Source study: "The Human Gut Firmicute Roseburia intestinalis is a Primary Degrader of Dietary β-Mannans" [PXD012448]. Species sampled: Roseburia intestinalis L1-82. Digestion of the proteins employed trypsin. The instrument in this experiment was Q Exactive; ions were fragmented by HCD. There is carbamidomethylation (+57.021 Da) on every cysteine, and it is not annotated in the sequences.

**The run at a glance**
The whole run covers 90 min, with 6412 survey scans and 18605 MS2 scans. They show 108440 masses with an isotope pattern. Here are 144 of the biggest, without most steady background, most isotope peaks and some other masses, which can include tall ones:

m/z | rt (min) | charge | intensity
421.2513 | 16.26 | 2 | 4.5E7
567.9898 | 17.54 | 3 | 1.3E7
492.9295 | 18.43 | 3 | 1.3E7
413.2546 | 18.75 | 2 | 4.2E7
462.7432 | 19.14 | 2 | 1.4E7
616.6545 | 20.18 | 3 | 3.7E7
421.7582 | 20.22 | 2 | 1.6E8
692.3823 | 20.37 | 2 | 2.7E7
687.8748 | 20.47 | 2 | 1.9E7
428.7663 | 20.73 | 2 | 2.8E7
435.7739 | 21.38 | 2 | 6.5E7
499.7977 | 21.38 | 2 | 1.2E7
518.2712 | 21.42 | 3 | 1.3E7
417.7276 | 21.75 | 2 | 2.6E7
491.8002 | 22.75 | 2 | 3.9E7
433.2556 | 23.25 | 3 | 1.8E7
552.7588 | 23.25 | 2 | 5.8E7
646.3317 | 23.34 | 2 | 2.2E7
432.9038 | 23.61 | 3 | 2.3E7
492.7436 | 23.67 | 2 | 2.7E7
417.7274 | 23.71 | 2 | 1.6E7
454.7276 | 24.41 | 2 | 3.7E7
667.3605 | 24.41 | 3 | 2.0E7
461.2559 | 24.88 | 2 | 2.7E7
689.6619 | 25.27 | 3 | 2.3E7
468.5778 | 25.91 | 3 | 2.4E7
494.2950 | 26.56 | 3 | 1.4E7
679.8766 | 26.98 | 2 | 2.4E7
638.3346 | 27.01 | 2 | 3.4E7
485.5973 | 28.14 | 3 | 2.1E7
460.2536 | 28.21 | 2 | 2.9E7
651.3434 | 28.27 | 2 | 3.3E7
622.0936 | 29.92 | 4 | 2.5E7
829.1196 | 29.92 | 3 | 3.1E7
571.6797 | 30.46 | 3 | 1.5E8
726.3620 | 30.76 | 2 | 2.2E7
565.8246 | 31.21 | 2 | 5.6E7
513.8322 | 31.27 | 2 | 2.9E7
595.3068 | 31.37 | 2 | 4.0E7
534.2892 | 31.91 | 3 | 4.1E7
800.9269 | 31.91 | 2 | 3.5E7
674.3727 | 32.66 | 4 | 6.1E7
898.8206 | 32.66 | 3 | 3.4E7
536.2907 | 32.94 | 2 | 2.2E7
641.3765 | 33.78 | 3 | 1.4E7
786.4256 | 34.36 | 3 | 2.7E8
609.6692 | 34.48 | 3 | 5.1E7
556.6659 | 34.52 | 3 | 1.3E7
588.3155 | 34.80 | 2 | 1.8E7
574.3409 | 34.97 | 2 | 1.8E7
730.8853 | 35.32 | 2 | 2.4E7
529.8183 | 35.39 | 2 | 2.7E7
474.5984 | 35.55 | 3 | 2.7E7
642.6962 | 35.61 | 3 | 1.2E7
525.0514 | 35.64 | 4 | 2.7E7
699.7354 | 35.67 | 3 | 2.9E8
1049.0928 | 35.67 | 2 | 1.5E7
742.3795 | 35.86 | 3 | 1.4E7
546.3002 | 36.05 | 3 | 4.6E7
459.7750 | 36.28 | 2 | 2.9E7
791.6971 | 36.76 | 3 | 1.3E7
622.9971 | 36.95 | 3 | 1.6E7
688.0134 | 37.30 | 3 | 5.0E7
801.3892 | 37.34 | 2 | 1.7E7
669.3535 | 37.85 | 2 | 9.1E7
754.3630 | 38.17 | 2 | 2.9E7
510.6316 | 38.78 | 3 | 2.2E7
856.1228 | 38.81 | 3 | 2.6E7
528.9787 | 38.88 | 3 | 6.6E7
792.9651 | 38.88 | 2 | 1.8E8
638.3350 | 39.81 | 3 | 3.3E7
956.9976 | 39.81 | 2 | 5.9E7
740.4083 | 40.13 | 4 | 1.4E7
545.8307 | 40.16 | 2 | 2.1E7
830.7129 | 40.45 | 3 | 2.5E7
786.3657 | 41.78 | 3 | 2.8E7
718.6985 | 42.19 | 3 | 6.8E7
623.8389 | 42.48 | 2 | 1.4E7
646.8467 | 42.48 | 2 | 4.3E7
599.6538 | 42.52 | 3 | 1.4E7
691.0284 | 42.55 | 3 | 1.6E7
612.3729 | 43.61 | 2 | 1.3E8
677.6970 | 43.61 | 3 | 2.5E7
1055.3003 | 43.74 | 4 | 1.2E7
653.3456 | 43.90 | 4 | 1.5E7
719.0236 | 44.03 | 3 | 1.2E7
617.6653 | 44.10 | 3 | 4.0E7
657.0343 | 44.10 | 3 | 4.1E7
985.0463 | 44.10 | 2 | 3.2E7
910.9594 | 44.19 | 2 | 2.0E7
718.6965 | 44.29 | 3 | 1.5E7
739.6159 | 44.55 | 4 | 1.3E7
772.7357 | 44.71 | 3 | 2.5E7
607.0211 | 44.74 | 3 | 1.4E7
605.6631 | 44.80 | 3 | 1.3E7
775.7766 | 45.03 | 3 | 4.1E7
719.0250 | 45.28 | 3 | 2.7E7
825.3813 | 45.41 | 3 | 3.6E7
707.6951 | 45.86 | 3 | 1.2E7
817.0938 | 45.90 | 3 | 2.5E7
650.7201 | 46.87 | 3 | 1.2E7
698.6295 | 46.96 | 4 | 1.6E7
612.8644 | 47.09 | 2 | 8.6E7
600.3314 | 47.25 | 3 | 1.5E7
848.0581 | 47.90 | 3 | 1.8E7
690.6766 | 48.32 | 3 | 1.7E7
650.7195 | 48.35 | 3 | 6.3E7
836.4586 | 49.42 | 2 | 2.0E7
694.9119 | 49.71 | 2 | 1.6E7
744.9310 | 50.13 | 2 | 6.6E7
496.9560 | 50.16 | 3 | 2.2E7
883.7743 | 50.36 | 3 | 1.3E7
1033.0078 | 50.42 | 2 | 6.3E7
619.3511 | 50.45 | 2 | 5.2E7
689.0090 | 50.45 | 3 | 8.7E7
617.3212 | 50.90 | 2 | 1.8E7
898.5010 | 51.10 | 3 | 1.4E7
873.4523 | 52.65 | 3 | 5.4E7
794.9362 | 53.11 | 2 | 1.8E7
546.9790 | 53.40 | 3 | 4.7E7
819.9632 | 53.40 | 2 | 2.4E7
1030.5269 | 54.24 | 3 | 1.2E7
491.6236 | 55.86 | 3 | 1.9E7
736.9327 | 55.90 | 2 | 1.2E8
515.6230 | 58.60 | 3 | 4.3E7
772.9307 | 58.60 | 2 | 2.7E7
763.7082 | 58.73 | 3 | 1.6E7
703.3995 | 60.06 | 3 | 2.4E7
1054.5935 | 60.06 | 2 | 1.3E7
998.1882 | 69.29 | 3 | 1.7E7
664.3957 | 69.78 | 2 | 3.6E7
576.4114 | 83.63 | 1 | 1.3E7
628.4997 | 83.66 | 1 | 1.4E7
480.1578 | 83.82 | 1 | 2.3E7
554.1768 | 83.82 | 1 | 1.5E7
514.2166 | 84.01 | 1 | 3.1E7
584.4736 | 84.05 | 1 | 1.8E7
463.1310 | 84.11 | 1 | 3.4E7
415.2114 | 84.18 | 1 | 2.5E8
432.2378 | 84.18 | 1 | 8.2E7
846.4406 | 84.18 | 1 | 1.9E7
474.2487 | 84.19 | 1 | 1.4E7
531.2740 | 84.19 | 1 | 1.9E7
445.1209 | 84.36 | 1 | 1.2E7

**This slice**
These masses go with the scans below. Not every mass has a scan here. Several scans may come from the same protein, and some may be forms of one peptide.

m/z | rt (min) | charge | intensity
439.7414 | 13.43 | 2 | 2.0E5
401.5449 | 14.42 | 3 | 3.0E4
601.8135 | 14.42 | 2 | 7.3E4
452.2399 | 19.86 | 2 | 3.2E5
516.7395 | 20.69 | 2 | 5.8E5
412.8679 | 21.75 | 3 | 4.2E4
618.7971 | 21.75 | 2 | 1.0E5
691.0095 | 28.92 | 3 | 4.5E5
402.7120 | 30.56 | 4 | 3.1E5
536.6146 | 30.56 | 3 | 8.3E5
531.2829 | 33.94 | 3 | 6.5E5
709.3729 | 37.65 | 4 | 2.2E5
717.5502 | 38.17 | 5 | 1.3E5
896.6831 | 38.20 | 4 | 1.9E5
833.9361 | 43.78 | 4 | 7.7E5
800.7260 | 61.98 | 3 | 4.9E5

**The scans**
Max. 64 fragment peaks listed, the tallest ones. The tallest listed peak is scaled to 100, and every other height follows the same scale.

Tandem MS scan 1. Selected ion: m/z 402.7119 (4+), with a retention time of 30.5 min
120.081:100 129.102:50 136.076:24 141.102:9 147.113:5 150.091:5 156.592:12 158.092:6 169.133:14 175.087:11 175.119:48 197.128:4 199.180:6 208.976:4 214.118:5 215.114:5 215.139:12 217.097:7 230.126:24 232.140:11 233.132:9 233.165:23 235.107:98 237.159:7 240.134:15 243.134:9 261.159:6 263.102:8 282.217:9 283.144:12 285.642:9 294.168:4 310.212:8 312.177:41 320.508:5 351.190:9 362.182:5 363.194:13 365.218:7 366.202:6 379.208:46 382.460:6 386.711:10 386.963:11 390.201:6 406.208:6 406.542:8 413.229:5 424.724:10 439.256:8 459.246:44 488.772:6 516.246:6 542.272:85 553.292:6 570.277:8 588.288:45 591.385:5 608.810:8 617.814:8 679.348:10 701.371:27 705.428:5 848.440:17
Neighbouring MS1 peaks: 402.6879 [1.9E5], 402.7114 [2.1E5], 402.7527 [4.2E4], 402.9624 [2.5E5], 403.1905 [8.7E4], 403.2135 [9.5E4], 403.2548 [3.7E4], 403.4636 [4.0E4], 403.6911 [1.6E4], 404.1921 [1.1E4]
Best match: M[Oxidation]LLEEKFLEFHR (99%)
Protein: Beta-lactamase (RIL182_02965, C7GA96)
Annotation:
120.081 100 immonium F
129.102 50 unassigned
136.076 24 unassigned
141.102 9 unassigned
147.113 5 unassigned
150.091 5 unassigned
156.592 12 y2++
158.092 6 y1-NH3
169.133 14 unassigned
175.087 11 unassigned
175.119 48 y1
197.128 4 b2-CH4SO
199.180 6 unassigned
208.976 4 unassigned
214.118 5 unassigned
215.114 5 unassigned
215.139 12 internal LE-CO
217.097 7 unassigned
230.126 24 y3++
232.140 11 unassigned
233.132 9 a2
233.165 23 internal FL-CO
235.107 98 unassigned
237.159 7 unassigned
240.134 15 unassigned
243.134 9 internal LE
261.159 6 internal FL
263.102 8 unassigned
282.217 9 unassigned
283.144 12 unassigned
285.642 9 y4-H2O++
294.168 4 y2-H2O
310.212 8 b3-CH4SO
312.177 41 y2
320.508 5 unassigned
351.190 9 y5++
362.182 5 unassigned
363.194 13 unassigned
365.218 7 unassigned
366.202 6 unassigned
379.208 46 unassigned
382.460 6 unassigned
386.711 10 precursor-CH4SO++++
386.963 11 precursor-CH4SO++++ M+1
390.201 6 internal FLE
406.208 6 unassigned
406.542 8 unassigned
413.229 5 unassigned
424.724 10 y6++
439.256 8 b4-CH4SO
459.246 44 y3
488.772 6 y7++
516.246 6 unassigned
542.272 85 unassigned
553.292 6 y8++
570.277 8 y4-H2O
588.288 45 y4
591.385 5 unassigned
608.810 8 y9-H2O++
617.814 8 y9++
679.348 10 unassigned
701.371 27 y5
705.428 5 unassigned
848.440 17 y6

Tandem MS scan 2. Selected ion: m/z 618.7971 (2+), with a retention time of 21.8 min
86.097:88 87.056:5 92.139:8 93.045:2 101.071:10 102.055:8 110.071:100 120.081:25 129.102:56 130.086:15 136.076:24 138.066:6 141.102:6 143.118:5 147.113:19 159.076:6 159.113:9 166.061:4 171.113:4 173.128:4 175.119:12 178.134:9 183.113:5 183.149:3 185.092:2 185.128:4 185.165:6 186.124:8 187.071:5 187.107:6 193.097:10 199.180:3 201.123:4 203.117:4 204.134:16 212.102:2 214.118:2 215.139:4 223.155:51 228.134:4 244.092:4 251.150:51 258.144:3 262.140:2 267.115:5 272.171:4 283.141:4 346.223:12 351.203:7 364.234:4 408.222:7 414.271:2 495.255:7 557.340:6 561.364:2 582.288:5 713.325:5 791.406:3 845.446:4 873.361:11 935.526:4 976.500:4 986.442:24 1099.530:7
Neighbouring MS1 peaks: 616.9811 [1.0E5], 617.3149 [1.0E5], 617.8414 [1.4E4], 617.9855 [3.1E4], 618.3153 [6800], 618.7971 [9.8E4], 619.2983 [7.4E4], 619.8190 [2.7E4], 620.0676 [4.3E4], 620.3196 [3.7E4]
Best match: HLLCMSSGFGK (99%)
Protein: Beta-lactamase (RIL182_02965, C7GA96)
Annotation:
86.097 88 immonium L/I
87.056 5 unassigned
92.139 8 unassigned
93.045 2 unassigned
101.071 10 unassigned
102.055 8 unassigned
110.071 100 immonium H
120.081 25 immonium F
129.102 56 y1-H2O
130.086 15 y1-NH3
136.076 24 unassigned
138.066 6 unassigned
141.102 6 unassigned
143.118 5 unassigned
147.113 19 y1
159.076 6 unassigned
159.113 9 unassigned
166.061 4 unassigned
171.113 4 unassigned
173.128 4 unassigned
175.119 12 unassigned
178.134 9 unassigned
183.113 5 unassigned
183.149 3 unassigned
185.092 2 unassigned
185.128 4 unassigned
185.165 6 unassigned
186.124 8 y2-H2O
187.071 5 unassigned
187.107 6 y2-NH3
193.097 10 unassigned
199.180 3 unassigned
201.123 4 unassigned
203.117 4 unassigned
204.134 16 y2
212.102 2 unassigned
214.118 2 unassigned
215.139 4 unassigned
223.155 51 a2
228.134 4 unassigned
244.092 4 unassigned
251.150 51 b2
258.144 3 unassigned
262.140 2 unassigned
267.115 5 unassigned
272.171 4 unassigned
283.141 4 unassigned
346.223 12 b3-H2O
351.203 7 y3
364.234 4 b3
408.222 7 y4
414.271 2 unassigned
495.255 7 y5
557.340 6 unassigned
561.364 2 unassigned
582.288 5 y6
713.325 5 y7
791.406 3 unassigned
845.446 4 unassigned
873.361 11 y8
935.526 4 unassigned
976.500 4 unassigned
986.442 24 y9
1099.530 7 y10

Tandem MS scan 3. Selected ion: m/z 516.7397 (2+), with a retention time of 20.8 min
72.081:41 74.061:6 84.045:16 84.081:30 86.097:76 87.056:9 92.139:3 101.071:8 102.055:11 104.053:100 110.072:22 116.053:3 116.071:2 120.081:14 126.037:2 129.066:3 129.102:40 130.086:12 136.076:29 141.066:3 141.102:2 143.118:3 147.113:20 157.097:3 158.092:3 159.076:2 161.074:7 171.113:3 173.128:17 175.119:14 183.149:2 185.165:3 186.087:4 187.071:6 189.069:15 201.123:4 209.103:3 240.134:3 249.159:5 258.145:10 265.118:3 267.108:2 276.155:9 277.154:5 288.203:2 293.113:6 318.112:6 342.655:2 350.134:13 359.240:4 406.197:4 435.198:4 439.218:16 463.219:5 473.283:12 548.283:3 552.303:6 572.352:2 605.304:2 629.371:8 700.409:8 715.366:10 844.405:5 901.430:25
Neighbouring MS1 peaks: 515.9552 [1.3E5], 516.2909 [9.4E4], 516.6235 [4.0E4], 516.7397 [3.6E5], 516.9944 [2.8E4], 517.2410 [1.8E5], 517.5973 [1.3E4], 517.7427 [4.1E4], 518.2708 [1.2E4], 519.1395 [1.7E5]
Best match: MGEYLYEK (99%)
Protein: Beta-lactamase (RIL182_02965, C7GA96)
Annotation:
72.081 41 unassigned
74.061 6 unassigned
84.045 16 immonium E-H2O
84.081 30 immonium K-NH3
86.097 76 immonium L/I
87.056 9 unassigned
92.139 3 unassigned
101.071 8 unassigned
102.055 11 immonium E
104.053 100 immonium M
110.072 22 unassigned
116.053 3 unassigned
116.071 2 unassigned
120.081 14 unassigned
126.037 2 unassigned
129.066 3 unassigned
129.102 40 y1-H2O
130.086 12 y1-NH3
136.076 29 immonium Y
141.066 3 unassigned
141.102 2 unassigned
143.118 3 unassigned
147.113 20 y1
157.097 3 unassigned
158.092 3 unassigned
159.076 2 internal GE-CO
161.074 7 a2
171.113 3 unassigned
173.128 17 unassigned
175.119 14 unassigned
183.149 2 unassigned
185.165 3 unassigned
186.087 4 unassigned
187.071 6 internal GE
189.069 15 b2
201.123 4 unassigned
209.103 3 unassigned
240.134 3 unassigned
249.159 5 internal YL-CO
258.145 10 y2-H2O
265.118 3 internal EY-CO
267.108 2 unassigned
276.155 9 y2
277.154 5 internal YL
288.203 2 unassigned
293.113 6 internal EY
318.112 6 b3
342.655 2 unassigned
350.134 13 internal GEY
359.240 4 unassigned
406.197 4 internal EYL
435.198 4 unassigned
439.218 16 y3
463.219 5 internal GEYL
473.283 12 unassigned
548.283 3 unassigned
552.303 6 y4
572.352 2 unassigned
605.304 2 unassigned
629.371 8 unassigned
700.409 8 unassigned
715.366 10 y5
844.405 5 y6
901.430 25 y7
Likely also present: LPAHEIGQAGVNALR [z=3] - 175.119 = y1; 288.203 = y2; 359.240 = y3; 473.283 = y4; 548.283 = b5; 572.352 = y5; 629.371 = y6; 700.409 = y7

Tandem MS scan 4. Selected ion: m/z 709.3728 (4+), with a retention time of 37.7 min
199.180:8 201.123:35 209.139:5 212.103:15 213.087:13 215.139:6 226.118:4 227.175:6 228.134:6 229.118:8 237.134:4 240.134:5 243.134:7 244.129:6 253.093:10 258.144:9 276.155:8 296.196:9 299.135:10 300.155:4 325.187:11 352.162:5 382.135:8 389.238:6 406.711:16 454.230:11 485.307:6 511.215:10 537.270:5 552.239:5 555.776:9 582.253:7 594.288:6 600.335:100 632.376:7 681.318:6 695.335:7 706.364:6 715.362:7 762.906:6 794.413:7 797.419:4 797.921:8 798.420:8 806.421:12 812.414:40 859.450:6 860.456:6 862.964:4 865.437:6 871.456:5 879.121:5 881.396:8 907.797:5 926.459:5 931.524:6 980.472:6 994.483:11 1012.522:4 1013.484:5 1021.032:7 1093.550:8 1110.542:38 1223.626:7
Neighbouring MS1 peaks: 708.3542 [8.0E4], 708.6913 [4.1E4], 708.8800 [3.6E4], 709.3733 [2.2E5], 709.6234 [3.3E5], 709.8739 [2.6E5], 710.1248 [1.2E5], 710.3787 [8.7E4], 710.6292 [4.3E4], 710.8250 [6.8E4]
Best match: LSLEDHVAEVFKDKLPSNPDPNLEK (99%)
Protein: Beta-lactamase (RIL182_02965, C7GA96)
Annotation:
199.180 8 unassigned
201.123 35 b2
209.139 5 internal HV-CO
212.103 15 internal NP
213.087 13 internal PD
215.139 6 internal LE-CO
226.118 4 unassigned
227.175 6 unassigned
228.134 6 internal NL
229.118 8 internal EV
237.134 4 internal HV
240.134 5 unassigned
243.134 7 internal LE
244.129 6 internal KD
253.093 10 internal DH
258.144 9 y2-H2O
276.155 8 y2
296.196 9 b3-H2O
299.135 10 internal PSN
300.155 4 internal VAE
325.187 11 internal PNL
352.162 5 internal DHV
382.135 8 internal EDH
389.238 6 y3
406.711 16 y7++
454.230 11 internal PNLE
485.307 6 internal KDKL
511.215 10 internal PSNPD
537.270 5 internal PDPNL
552.239 5 unassigned
555.776 9 y10++
582.253 7 unassigned
594.288 6 unassigned
600.335 100 y5
632.376 7 unassigned
681.318 6 unassigned
695.335 7 b6
706.364 6 unassigned
715.362 7 y6
762.906 6 unassigned
794.413 7 unassigned
797.419 4 b14-H2O++
797.921 8 y14++
798.420 8 y14++ M+1
806.421 12 b14++
812.414 40 y7
859.450 6 unassigned
860.456 6 unassigned
862.964 4 b15++
865.437 6 b8
871.456 5 y15++
879.121 5 unassigned
881.396 8 unassigned
907.797 5 y24+++
926.459 5 y8
931.524 6 unassigned
980.472 6 unassigned
994.483 11 b9
1012.522 4 y18-NH3++
1013.484 5 y9
1021.032 7 y18++
1093.550 8 b10
1110.542 38 y10
1223.626 7 y11

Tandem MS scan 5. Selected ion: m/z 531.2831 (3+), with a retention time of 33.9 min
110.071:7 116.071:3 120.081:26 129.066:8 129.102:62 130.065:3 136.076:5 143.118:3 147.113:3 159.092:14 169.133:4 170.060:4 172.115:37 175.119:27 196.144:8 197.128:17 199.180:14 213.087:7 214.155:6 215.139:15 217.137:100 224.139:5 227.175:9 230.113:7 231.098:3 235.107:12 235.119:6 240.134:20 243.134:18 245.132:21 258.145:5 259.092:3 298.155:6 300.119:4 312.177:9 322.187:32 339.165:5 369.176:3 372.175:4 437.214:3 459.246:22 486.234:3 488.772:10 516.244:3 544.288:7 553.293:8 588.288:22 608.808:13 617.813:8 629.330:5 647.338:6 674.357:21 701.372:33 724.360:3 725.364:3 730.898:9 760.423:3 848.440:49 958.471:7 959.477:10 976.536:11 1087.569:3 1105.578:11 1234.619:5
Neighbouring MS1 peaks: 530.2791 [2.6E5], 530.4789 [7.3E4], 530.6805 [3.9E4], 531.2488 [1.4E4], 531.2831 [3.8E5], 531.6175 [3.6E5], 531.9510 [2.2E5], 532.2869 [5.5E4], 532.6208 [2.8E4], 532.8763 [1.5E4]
Against scan 1, the neutral mass is about 15.99 Da lighter. Shared peaks include scan 1's y2, y3, y4, y5, y6, y7++, y8++ and y9++.
Best match: MLLEEKFLEFHR (99%)
Protein: Beta-lactamase (RIL182_02965, C7GA96)
Annotation:
110.071 7 immonium H
116.071 3 unassigned
120.081 26 immonium F
129.066 8 unassigned
129.102 62 unassigned
130.065 3 unassigned
136.076 5 unassigned
143.118 3 unassigned
147.113 3 unassigned
159.092 14 unassigned
169.133 4 unassigned
170.060 4 unassigned
172.115 37 unassigned
175.119 27 y1
196.144 8 unassigned
197.128 17 unassigned
199.180 14 internal LL-CO
213.087 7 unassigned
214.155 6 unassigned
215.139 15 internal LE-CO
217.137 100 a2
224.139 5 unassigned
227.175 9 internal LL
230.113 7 unassigned
231.098 3 internal EE-CO
235.107 12 unassigned
235.119 6 unassigned
240.134 20 internal EK-H2O
243.134 18 internal LE
245.132 21 b2
258.145 5 internal EK
259.092 3 internal EE
298.155 6 unassigned
300.119 4 unassigned
312.177 9 y2
322.187 32 unassigned
339.165 5 unassigned
369.176 3 unassigned
372.175 4 internal LEE
437.214 3 unassigned
459.246 22 y3
486.234 3 unassigned
488.772 10 y7++
516.244 3 unassigned
544.288 7 y8-H2O++
553.293 8 y8++
588.288 22 y4
608.808 13 y9-H2O++
617.813 8 y9++
629.330 5 unassigned
647.338 6 unassigned
674.357 21 y10++
701.372 33 y5
724.360 3 unassigned
725.364 3 unassigned
730.898 9 y11++
760.423 3 unassigned
848.440 49 y6
958.471 7 unassigned
959.477 10 unassigned
976.536 11 y7
1087.569 3 y8-H2O
1105.578 11 y8
1234.619 5 y9

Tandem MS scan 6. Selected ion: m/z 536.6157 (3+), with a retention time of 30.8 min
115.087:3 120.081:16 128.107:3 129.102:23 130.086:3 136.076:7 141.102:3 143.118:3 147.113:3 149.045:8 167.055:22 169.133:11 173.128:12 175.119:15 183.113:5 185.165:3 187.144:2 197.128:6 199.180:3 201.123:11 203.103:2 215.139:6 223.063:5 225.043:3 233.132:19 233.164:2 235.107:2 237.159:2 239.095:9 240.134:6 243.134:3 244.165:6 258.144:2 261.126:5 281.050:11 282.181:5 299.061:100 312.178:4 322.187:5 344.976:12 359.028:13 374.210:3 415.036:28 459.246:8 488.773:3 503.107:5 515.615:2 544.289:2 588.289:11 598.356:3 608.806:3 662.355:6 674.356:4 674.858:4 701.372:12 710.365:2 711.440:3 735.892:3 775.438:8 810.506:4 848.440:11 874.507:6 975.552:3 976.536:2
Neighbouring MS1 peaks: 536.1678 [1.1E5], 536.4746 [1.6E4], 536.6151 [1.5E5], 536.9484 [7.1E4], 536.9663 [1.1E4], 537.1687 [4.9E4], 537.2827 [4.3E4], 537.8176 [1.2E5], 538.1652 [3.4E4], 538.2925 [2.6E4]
The same neutral mass as scan 1, in a different charge state and at about the same time. The peaks in common include scan 1's y1, y2, y3, y4, y5, y6 and y7++.
Best match: M[Oxidation]LLEEKFLEFHR (99%)
Protein: Beta-lactamase (RIL182_02965, C7GA96)
Annotation:
115.087 3 unassigned
120.081 16 immonium F
128.107 3 unassigned
129.102 23 unassigned
130.086 3 unassigned
136.076 7 unassigned
141.102 3 unassigned
143.118 3 unassigned
147.113 3 unassigned
149.045 8 unassigned
167.055 22 unassigned
169.133 11 unassigned
173.128 12 unassigned
175.119 15 y1
183.113 5 unassigned
185.165 3 unassigned
187.144 2 unassigned
197.128 6 b2-CH4SO
199.180 3 unassigned
201.123 11 unassigned
203.103 2 unassigned
215.139 6 unassigned
223.063 5 unassigned
225.043 3 unassigned
233.132 19 a2
233.164 2 unassigned
235.107 2 unassigned
237.159 2 unassigned
239.095 9 unassigned
240.134 6 unassigned
243.134 3 unassigned
244.165 6 unassigned
258.144 2 unassigned
261.126 5 b2
281.050 11 unassigned
282.181 5 unassigned
299.061 100 unassigned
312.178 4 y2
322.187 5 unassigned
344.976 12 unassigned
359.028 13 unassigned
374.210 3 b3
415.036 28 unassigned
459.246 8 y3
488.773 3 y7++
503.107 5 unassigned
515.615 2 unassigned
544.289 2 y8-H2O++
588.289 11 y4
598.356 3 unassigned
608.806 3 y9-H2O++
662.355 6 unassigned
674.356 4 y10++
674.858 4 y10++ M+1
701.372 12 y5
710.365 2 unassigned
711.440 3 unassigned
735.892 3 unassigned
775.438 8 unassigned
810.506 4 unassigned
848.440 11 y6
874.507 6 unassigned
975.552 3 unassigned
976.536 2 y7

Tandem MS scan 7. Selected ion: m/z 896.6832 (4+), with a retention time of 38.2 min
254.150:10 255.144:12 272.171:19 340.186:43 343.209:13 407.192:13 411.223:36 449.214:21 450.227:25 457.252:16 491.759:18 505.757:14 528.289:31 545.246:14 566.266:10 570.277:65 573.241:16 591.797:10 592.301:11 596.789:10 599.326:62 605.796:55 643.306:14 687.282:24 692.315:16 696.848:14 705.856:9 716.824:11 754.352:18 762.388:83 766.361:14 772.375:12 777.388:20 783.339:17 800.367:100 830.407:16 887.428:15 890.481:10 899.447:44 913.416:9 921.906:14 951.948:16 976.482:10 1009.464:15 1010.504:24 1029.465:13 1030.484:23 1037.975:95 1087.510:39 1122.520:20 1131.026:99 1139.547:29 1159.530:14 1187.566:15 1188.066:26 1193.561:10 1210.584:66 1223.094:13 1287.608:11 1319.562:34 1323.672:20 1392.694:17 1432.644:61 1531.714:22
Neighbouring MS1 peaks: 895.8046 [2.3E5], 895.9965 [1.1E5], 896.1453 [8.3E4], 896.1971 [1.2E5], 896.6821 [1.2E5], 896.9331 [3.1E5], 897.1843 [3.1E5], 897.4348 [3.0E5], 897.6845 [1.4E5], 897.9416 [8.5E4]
Best match: YASNHNLPLEAISVGDENKVLCEMHYAANAPR (99%)
Protein: Beta-lactamase (RIL182_02965, C7GA96)
Annotation:
254.150 10 unassigned
255.144 12 y2-NH3
272.171 19 y2
340.186 43 internal PLE
343.209 13 y3
407.192 13 unassigned
411.223 36 internal PLEA
449.214 21 b8++
450.227 25 y8++
457.252 16 y4
491.759 18 unassigned
505.757 14 b9++
528.289 31 y5
545.246 14 a5
566.266 10 unassigned
570.277 65 b10++
573.241 16 b5
591.797 10 unassigned
592.301 11 unassigned
596.789 10 b11-H2O++
599.326 62 y6
605.796 55 b11++
643.306 14 unassigned
687.282 24 b6
692.315 16 y18+++
696.848 14 b13-H2O++
705.856 9 b13++
716.824 11 y12++
754.352 18 y20+++
762.388 83 y7
766.361 14 y13++
772.375 12 a7
777.388 20 unassigned
783.339 17 b7-NH3
800.367 100 b7
830.407 16 y14++
887.428 15 y15++
890.481 10 unassigned
899.447 44 y8
913.416 9 unassigned
921.906 14 unassigned
951.948 16 y16++
976.482 10 unassigned
1009.464 15 y17++
1010.504 24 b9
1029.465 13 y18-NH3++
1030.484 23 y9
1037.975 95 y18++
1087.510 39 y19++
1122.520 20 b10-NH3
1131.026 99 y20++
1139.547 29 b10
1159.530 14 y10
1187.566 15 y21++
1188.066 26 y21++ M+1
1193.561 10 b11-NH3
1210.584 66 b11
1223.094 13 y22++
1287.608 11 y23++
1319.562 34 y11
1323.672 20 b12
1392.694 17 unassigned
1432.644 61 y12
1531.714 22 y13

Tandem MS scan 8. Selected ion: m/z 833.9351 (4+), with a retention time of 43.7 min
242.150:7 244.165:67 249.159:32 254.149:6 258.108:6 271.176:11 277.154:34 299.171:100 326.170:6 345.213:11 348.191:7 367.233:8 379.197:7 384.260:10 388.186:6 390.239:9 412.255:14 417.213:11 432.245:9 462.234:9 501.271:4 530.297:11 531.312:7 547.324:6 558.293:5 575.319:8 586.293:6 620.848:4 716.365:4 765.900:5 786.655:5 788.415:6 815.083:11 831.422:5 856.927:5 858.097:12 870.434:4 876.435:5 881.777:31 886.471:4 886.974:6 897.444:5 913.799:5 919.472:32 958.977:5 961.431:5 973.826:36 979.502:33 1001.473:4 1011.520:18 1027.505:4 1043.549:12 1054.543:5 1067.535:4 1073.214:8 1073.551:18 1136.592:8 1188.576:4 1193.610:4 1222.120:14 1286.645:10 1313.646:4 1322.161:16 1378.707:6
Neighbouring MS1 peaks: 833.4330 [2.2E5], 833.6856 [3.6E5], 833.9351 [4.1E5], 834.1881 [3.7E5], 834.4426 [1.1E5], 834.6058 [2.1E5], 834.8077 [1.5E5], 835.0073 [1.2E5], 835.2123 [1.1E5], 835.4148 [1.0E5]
Best match: LGQLYLAEGNWKGEQIVSRDWVQEVSTPK at M+2 (99%)
Protein: Beta-lactamase (RIL182_02965, C7GA96)
Annotation:
242.150 7 internal QL
244.165 67 y2
249.159 32 internal LY-CO
254.149 6 unassigned
258.108 6 internal EQ
271.176 11 a3
277.154 34 internal LY
299.171 100 b3
326.170 6 unassigned
345.213 11 y3
348.191 7 internal YLA
367.233 8 unassigned
379.197 7 unassigned
384.260 10 a4
388.186 6 unassigned
390.239 9 internal LYL
412.255 14 b4
417.213 11 unassigned
432.245 9 y4
462.234 9 internal GQLY
501.271 4 unassigned
530.297 11 unassigned
531.312 7 y5
547.324 6 a5
558.293 5 b5-NH3
575.319 8 b5
586.293 6 unassigned
620.848 4 unassigned
716.365 4 y12++
765.900 5 y13++
786.655 5 unassigned
788.415 6 y7
815.083 11 y21+++
831.422 5 unassigned
856.927 5 unassigned
858.097 12 y22+++
870.434 4 unassigned
876.435 5 unassigned
881.777 31 y23+++
886.471 4 y15++
886.974 6 y15++ M+1
897.444 5 unassigned
913.799 5 unassigned
919.472 32 y24+++
958.977 5 unassigned
961.431 5 unassigned
973.826 36 y25+++
979.502 33 y17++
1001.473 4 unassigned
1011.520 18 y26+++
1027.505 4 unassigned
1043.549 12 y18++
1054.543 5 unassigned
1067.535 4 unassigned
1073.214 8 y28+++
1073.551 18 y28+++ M+1
1136.592 8 y19++
1188.576 4 unassigned
1193.610 4 y20++
1222.120 14 y21++
1286.645 10 y22++
1313.646 4 y23-NH3++
1322.161 16 y23++
1378.707 6 y24++

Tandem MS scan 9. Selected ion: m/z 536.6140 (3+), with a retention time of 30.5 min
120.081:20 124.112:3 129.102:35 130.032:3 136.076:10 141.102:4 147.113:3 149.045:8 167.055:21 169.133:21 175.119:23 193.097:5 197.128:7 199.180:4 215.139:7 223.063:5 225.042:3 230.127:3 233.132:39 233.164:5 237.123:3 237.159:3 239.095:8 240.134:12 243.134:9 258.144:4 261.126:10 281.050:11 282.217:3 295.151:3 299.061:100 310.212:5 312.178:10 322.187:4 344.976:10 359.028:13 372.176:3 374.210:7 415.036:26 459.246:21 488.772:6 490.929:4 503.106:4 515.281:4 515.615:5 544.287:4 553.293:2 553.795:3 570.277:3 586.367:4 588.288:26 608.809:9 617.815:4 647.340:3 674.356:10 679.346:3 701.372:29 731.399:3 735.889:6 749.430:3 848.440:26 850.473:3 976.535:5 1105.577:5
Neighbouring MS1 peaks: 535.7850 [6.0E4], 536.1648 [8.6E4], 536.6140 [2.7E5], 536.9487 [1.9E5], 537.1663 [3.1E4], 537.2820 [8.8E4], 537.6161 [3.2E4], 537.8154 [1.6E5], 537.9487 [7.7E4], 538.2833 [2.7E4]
Same neutral mass as scan 1, at another charge and at about the same time. The peaks in common include that scan's y3, y3++, y4, y5, y6, y7++, y8++ and y9++.
Best match: M[Oxidation]LLEEKFLEFHR (99%)
Protein: Beta-lactamase (RIL182_02965, C7GA96)
Annotation:
120.081 20 immonium F
124.112 3 unassigned
129.102 35 unassigned
130.032 3 unassigned
136.076 10 unassigned
141.102 4 unassigned
147.113 3 unassigned
149.045 8 unassigned
167.055 21 unassigned
169.133 21 unassigned
175.119 23 y1
193.097 5 unassigned
197.128 7 b2-CH4SO
199.180 4 unassigned
215.139 7 unassigned
223.063 5 unassigned
225.042 3 unassigned
230.127 3 y3++
233.132 39 a2
233.164 5 unassigned
237.123 3 unassigned
237.159 3 unassigned
239.095 8 unassigned
240.134 12 unassigned
243.134 9 unassigned
258.144 4 unassigned
261.126 10 b2
281.050 11 unassigned
282.217 3 unassigned
295.151 3 y2-NH3
299.061 100 unassigned
310.212 5 b3-CH4SO
312.178 10 y2
322.187 4 unassigned
344.976 10 unassigned
359.028 13 unassigned
372.176 3 internal LEE
374.210 7 b3
415.036 26 unassigned
459.246 21 y3
488.772 6 y7++
490.929 4 unassigned
503.106 4 unassigned
515.281 4 precursor-CH4SO+++
515.615 5 precursor-CH4SO+++ M+1
544.287 4 y8-H2O++
553.293 2 y8++
553.795 3 y8++ M+1
570.277 3 y4-H2O
586.367 4 unassigned
588.288 26 y4
608.809 9 y9-H2O++
617.815 4 y9++
647.340 3 unassigned
674.356 10 y10++
679.346 3 unassigned
701.372 29 y5
731.399 3 unassigned
735.889 6 unassigned
749.430 3 unassigned
848.440 26 y6
850.473 3 unassigned
976.535 5 y7
1105.577 5 y8

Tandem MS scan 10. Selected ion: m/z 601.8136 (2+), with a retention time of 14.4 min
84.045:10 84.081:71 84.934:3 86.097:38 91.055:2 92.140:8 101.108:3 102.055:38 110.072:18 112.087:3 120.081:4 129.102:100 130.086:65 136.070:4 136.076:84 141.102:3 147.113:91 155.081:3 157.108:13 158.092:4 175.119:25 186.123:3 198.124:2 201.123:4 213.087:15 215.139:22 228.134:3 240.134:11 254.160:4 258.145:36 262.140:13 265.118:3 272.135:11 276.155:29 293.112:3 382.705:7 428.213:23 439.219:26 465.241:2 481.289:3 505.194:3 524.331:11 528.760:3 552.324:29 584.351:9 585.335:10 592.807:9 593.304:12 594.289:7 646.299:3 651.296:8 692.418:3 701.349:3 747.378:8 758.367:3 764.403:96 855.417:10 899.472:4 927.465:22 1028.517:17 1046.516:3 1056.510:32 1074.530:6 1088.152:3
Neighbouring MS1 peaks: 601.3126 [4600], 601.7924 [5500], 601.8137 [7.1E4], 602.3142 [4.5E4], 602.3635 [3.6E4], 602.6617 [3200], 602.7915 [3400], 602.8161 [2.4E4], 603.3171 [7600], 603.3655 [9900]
Best match: RPGIGAPDYEK (99%)
Protein: Beta-lactamase (RIL182_02965, C7GA96)
Annotation:
84.045 10 immonium E-H2O
84.081 71 immonium K-NH3
84.934 3 unassigned
86.097 38 immonium L/I
91.055 2 unassigned
92.140 8 unassigned
101.108 3 immonium K
102.055 38 immonium E
110.072 18 unassigned
112.087 3 immonium R-NH3
120.081 4 unassigned
129.102 100 y1-H2O
130.086 65 y1-NH3
136.070 4 unassigned
136.076 84 immonium Y
141.102 3 unassigned
147.113 91 y1
155.081 3 internal PG
157.108 13 unassigned
158.092 4 unassigned
175.119 25 unassigned
186.123 3 unassigned
198.124 2 unassigned
201.123 4 unassigned
213.087 15 internal PD
215.139 22 unassigned
228.134 3 internal GIG
240.134 11 unassigned
254.160 4 b2
258.145 36 y2-H2O
262.140 13 unassigned
265.118 3 internal YE-CO
272.135 11 unassigned
276.155 29 y2
293.112 3 internal YE
382.705 7 b8++
428.213 23 unassigned
439.219 26 y3
465.241 2 unassigned
481.289 3 b5
505.194 3 internal PDYE
524.331 11 a6
528.760 3 b10++
552.324 29 b6
584.351 9 unassigned
585.335 10 unassigned
592.807 9 precursor-H2O++
593.304 12 precursor-NH3++
594.289 7 unassigned
646.299 3 unassigned
651.296 8 y5
692.418 3 unassigned
701.349 3 unassigned
747.378 8 b8-NH3
758.367 3 unassigned
764.403 96 b8
855.417 10 unassigned
899.472 4 a9
927.465 22 b9
1028.517 17 a10
1046.516 3 y10
1056.510 32 b10
1074.530 6 unassigned
1088.152 3 unassigned

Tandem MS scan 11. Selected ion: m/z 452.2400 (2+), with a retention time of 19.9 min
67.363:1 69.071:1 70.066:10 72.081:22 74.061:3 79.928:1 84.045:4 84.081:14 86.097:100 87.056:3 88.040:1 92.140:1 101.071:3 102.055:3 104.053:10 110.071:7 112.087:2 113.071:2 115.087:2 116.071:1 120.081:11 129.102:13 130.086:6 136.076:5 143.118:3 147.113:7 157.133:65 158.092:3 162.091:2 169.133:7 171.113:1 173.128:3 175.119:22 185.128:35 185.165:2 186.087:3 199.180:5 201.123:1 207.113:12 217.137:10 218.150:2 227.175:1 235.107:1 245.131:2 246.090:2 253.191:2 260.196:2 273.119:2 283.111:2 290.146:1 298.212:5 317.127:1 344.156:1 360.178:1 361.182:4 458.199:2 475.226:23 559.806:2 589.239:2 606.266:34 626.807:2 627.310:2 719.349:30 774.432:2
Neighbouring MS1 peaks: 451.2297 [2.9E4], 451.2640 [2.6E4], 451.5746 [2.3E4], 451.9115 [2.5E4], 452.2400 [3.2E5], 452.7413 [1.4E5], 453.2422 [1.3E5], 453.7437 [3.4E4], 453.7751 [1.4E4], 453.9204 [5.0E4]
Best match: ALLMNADR (99%)
Protein: Beta-lactamase (RIL182_02965, C7GA96)
Annotation:
67.363 1 unassigned
69.071 1 unassigned
70.066 10 unassigned
72.081 22 unassigned
74.061 3 unassigned
79.928 1 unassigned
84.045 4 unassigned
84.081 14 unassigned
86.097 100 immonium L/I
87.056 3 immonium N
88.040 1 immonium D
92.140 1 unassigned
101.071 3 unassigned
102.055 3 unassigned
104.053 10 immonium M
110.071 7 unassigned
112.087 2 immonium R-NH3
113.071 2 unassigned
115.087 2 unassigned
116.071 1 unassigned
120.081 11 unassigned
129.102 13 unassigned
130.086 6 unassigned
136.076 5 unassigned
143.118 3 unassigned
147.113 7 unassigned
157.133 65 a2
158.092 3 y1-NH3
162.091 2 unassigned
169.133 7 unassigned
171.113 1 unassigned
173.128 3 unassigned
175.119 22 y1
185.128 35 b2
185.165 2 unassigned
186.087 3 internal NA
199.180 5 internal LL-CO
201.123 1 unassigned
207.113 12 unassigned
217.137 10 internal LM-CO
218.150 2 unassigned
227.175 1 internal LL
235.107 1 unassigned
245.131 2 internal LM
246.090 2 internal MN
253.191 2 unassigned
260.196 2 unassigned
273.119 2 y2-NH3
283.111 2 unassigned
290.146 1 y2
298.212 5 b3
317.127 1 internal MNA
344.156 1 y3-NH3
360.178 1 y6++
361.182 4 y3
458.199 2 y4-NH3
475.226 23 y4
559.806 2 unassigned
589.239 2 y5-NH3
606.266 34 y5
626.807 2 unassigned
627.310 2 unassigned
719.349 30 y6
774.432 2 unassigned

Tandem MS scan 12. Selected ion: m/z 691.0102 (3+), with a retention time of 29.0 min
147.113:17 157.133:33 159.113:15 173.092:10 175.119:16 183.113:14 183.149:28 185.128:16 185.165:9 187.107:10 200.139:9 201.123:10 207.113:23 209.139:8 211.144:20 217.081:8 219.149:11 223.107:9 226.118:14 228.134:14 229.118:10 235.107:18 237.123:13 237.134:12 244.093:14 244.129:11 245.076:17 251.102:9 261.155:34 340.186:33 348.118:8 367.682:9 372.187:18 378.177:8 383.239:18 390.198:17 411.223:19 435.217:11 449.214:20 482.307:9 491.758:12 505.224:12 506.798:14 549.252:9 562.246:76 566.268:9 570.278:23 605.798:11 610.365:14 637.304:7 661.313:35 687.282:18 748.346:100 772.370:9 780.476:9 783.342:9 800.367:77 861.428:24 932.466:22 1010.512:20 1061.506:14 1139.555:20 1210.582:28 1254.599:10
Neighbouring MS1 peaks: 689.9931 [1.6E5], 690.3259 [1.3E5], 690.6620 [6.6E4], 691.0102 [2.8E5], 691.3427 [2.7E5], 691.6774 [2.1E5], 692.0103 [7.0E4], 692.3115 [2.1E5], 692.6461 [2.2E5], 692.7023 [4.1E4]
Against scan 7, this peptide measures about 1512.69 Da lighter. Shared peaks include that scan's b6, b7, b8++, b9, b10, b10++, b11 and b11++.
Best match: YASNHNLPLEAISVGDENK (99%)
Protein: Beta-lactamase (RIL182_02965, C7GA96)
Annotation:
147.113 17 y1
157.133 33 internal AI-CO
159.113 15 internal SV-CO
173.092 10 unassigned
175.119 16 unassigned
183.113 14 internal IS-H2O
183.149 28 internal LP-CO
185.128 16 internal AI
185.165 9 unassigned
187.107 10 internal SV
200.139 9 internal NL-CO
201.123 10 internal IS
207.113 23 a2
209.139 8 unassigned
211.144 20 internal LP
217.081 8 internal DE-CO
219.149 11 unassigned
223.107 9 unassigned
226.118 14 unassigned
228.134 14 internal NL
229.118 10 unassigned
235.107 18 b2
237.123 13 unassigned
237.134 12 unassigned
244.093 14 internal EN
244.129 11 y2-NH3
245.076 17 internal DE
251.102 9 unassigned
261.155 34 y2
340.186 33 internal PLE
348.118 8 unassigned
367.682 9 unassigned
372.187 18 y3-H2O
378.177 8 unassigned
383.239 18 unassigned
390.198 17 y3
411.223 19 internal PLEA
435.217 11 unassigned
449.214 20 b8++
482.307 9 unassigned
491.758 12 unassigned
505.224 12 y4
506.798 14 unassigned
549.252 9 unassigned
562.246 76 y5
566.268 9 unassigned
570.278 23 b10++
605.798 11 b11++
610.365 14 unassigned
637.304 7 unassigned
661.313 35 y6
687.282 18 b6
748.346 100 y7
772.370 9 a7
780.476 9 unassigned
783.342 9 b7-NH3
800.367 77 b7
861.428 24 y8
932.466 22 y9
1010.512 20 b9
1061.506 14 y10
1139.555 20 b10
1210.582 28 b11
1254.599 10 unassigned

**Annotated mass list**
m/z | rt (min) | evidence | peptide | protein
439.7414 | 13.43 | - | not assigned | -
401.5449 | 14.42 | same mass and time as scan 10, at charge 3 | RPGIGAPDYEK | Beta-lactamase (C7GA96)
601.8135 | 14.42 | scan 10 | RPGIGAPDYEK | Beta-lactamase (C7GA96)
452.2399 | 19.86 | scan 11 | ALLMNADR | Beta-lactamase (C7GA96)
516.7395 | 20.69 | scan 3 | MGEYLYEK | Beta-lactamase (C7GA96)
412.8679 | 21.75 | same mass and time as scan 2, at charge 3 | HLLCMSSGFGK | Beta-lactamase (C7GA96)
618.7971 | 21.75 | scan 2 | HLLCMSSGFGK | Beta-lactamase (C7GA96)
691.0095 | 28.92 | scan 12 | YASNHNLPLEAISVGDENK | Beta-lactamase (C7GA96)
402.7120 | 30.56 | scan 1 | M[Oxidation]LLEEKFLEFHR | Beta-lactamase (C7GA96)
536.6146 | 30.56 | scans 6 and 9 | M[Oxidation]LLEEKFLEFHR | Beta-lactamase (C7GA96)
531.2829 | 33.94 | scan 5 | MLLEEKFLEFHR | Beta-lactamase (C7GA96)
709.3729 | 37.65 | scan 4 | LSLEDHVAEVFKDKLPSNPDPNLEK | Beta-lactamase (C7GA96)
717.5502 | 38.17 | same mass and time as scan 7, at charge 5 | YASNHNLPLEAISVGDENKVLCEMHYAANAPR | Beta-lactamase (C7GA96)
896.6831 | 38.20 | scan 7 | YASNHNLPLEAISVGDENKVLCEMHYAANAPR | Beta-lactamase (C7GA96)
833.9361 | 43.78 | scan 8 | LGQLYLAEGNWKGEQIVSRDWVQEVSTPK at M+2 | Beta-lactamase (C7GA96)
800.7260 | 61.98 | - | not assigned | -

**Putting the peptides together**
- Scans 1, 2, 3, 4, 5, 6, 7, 8, 9, 10, 11 and 12: 9 peptides of Beta-lactamase (RIL182_02965, C7GA96). These scans cover residues 1-44, 67-91, 96-125, 162-169 and 205-233 of its 305 residues.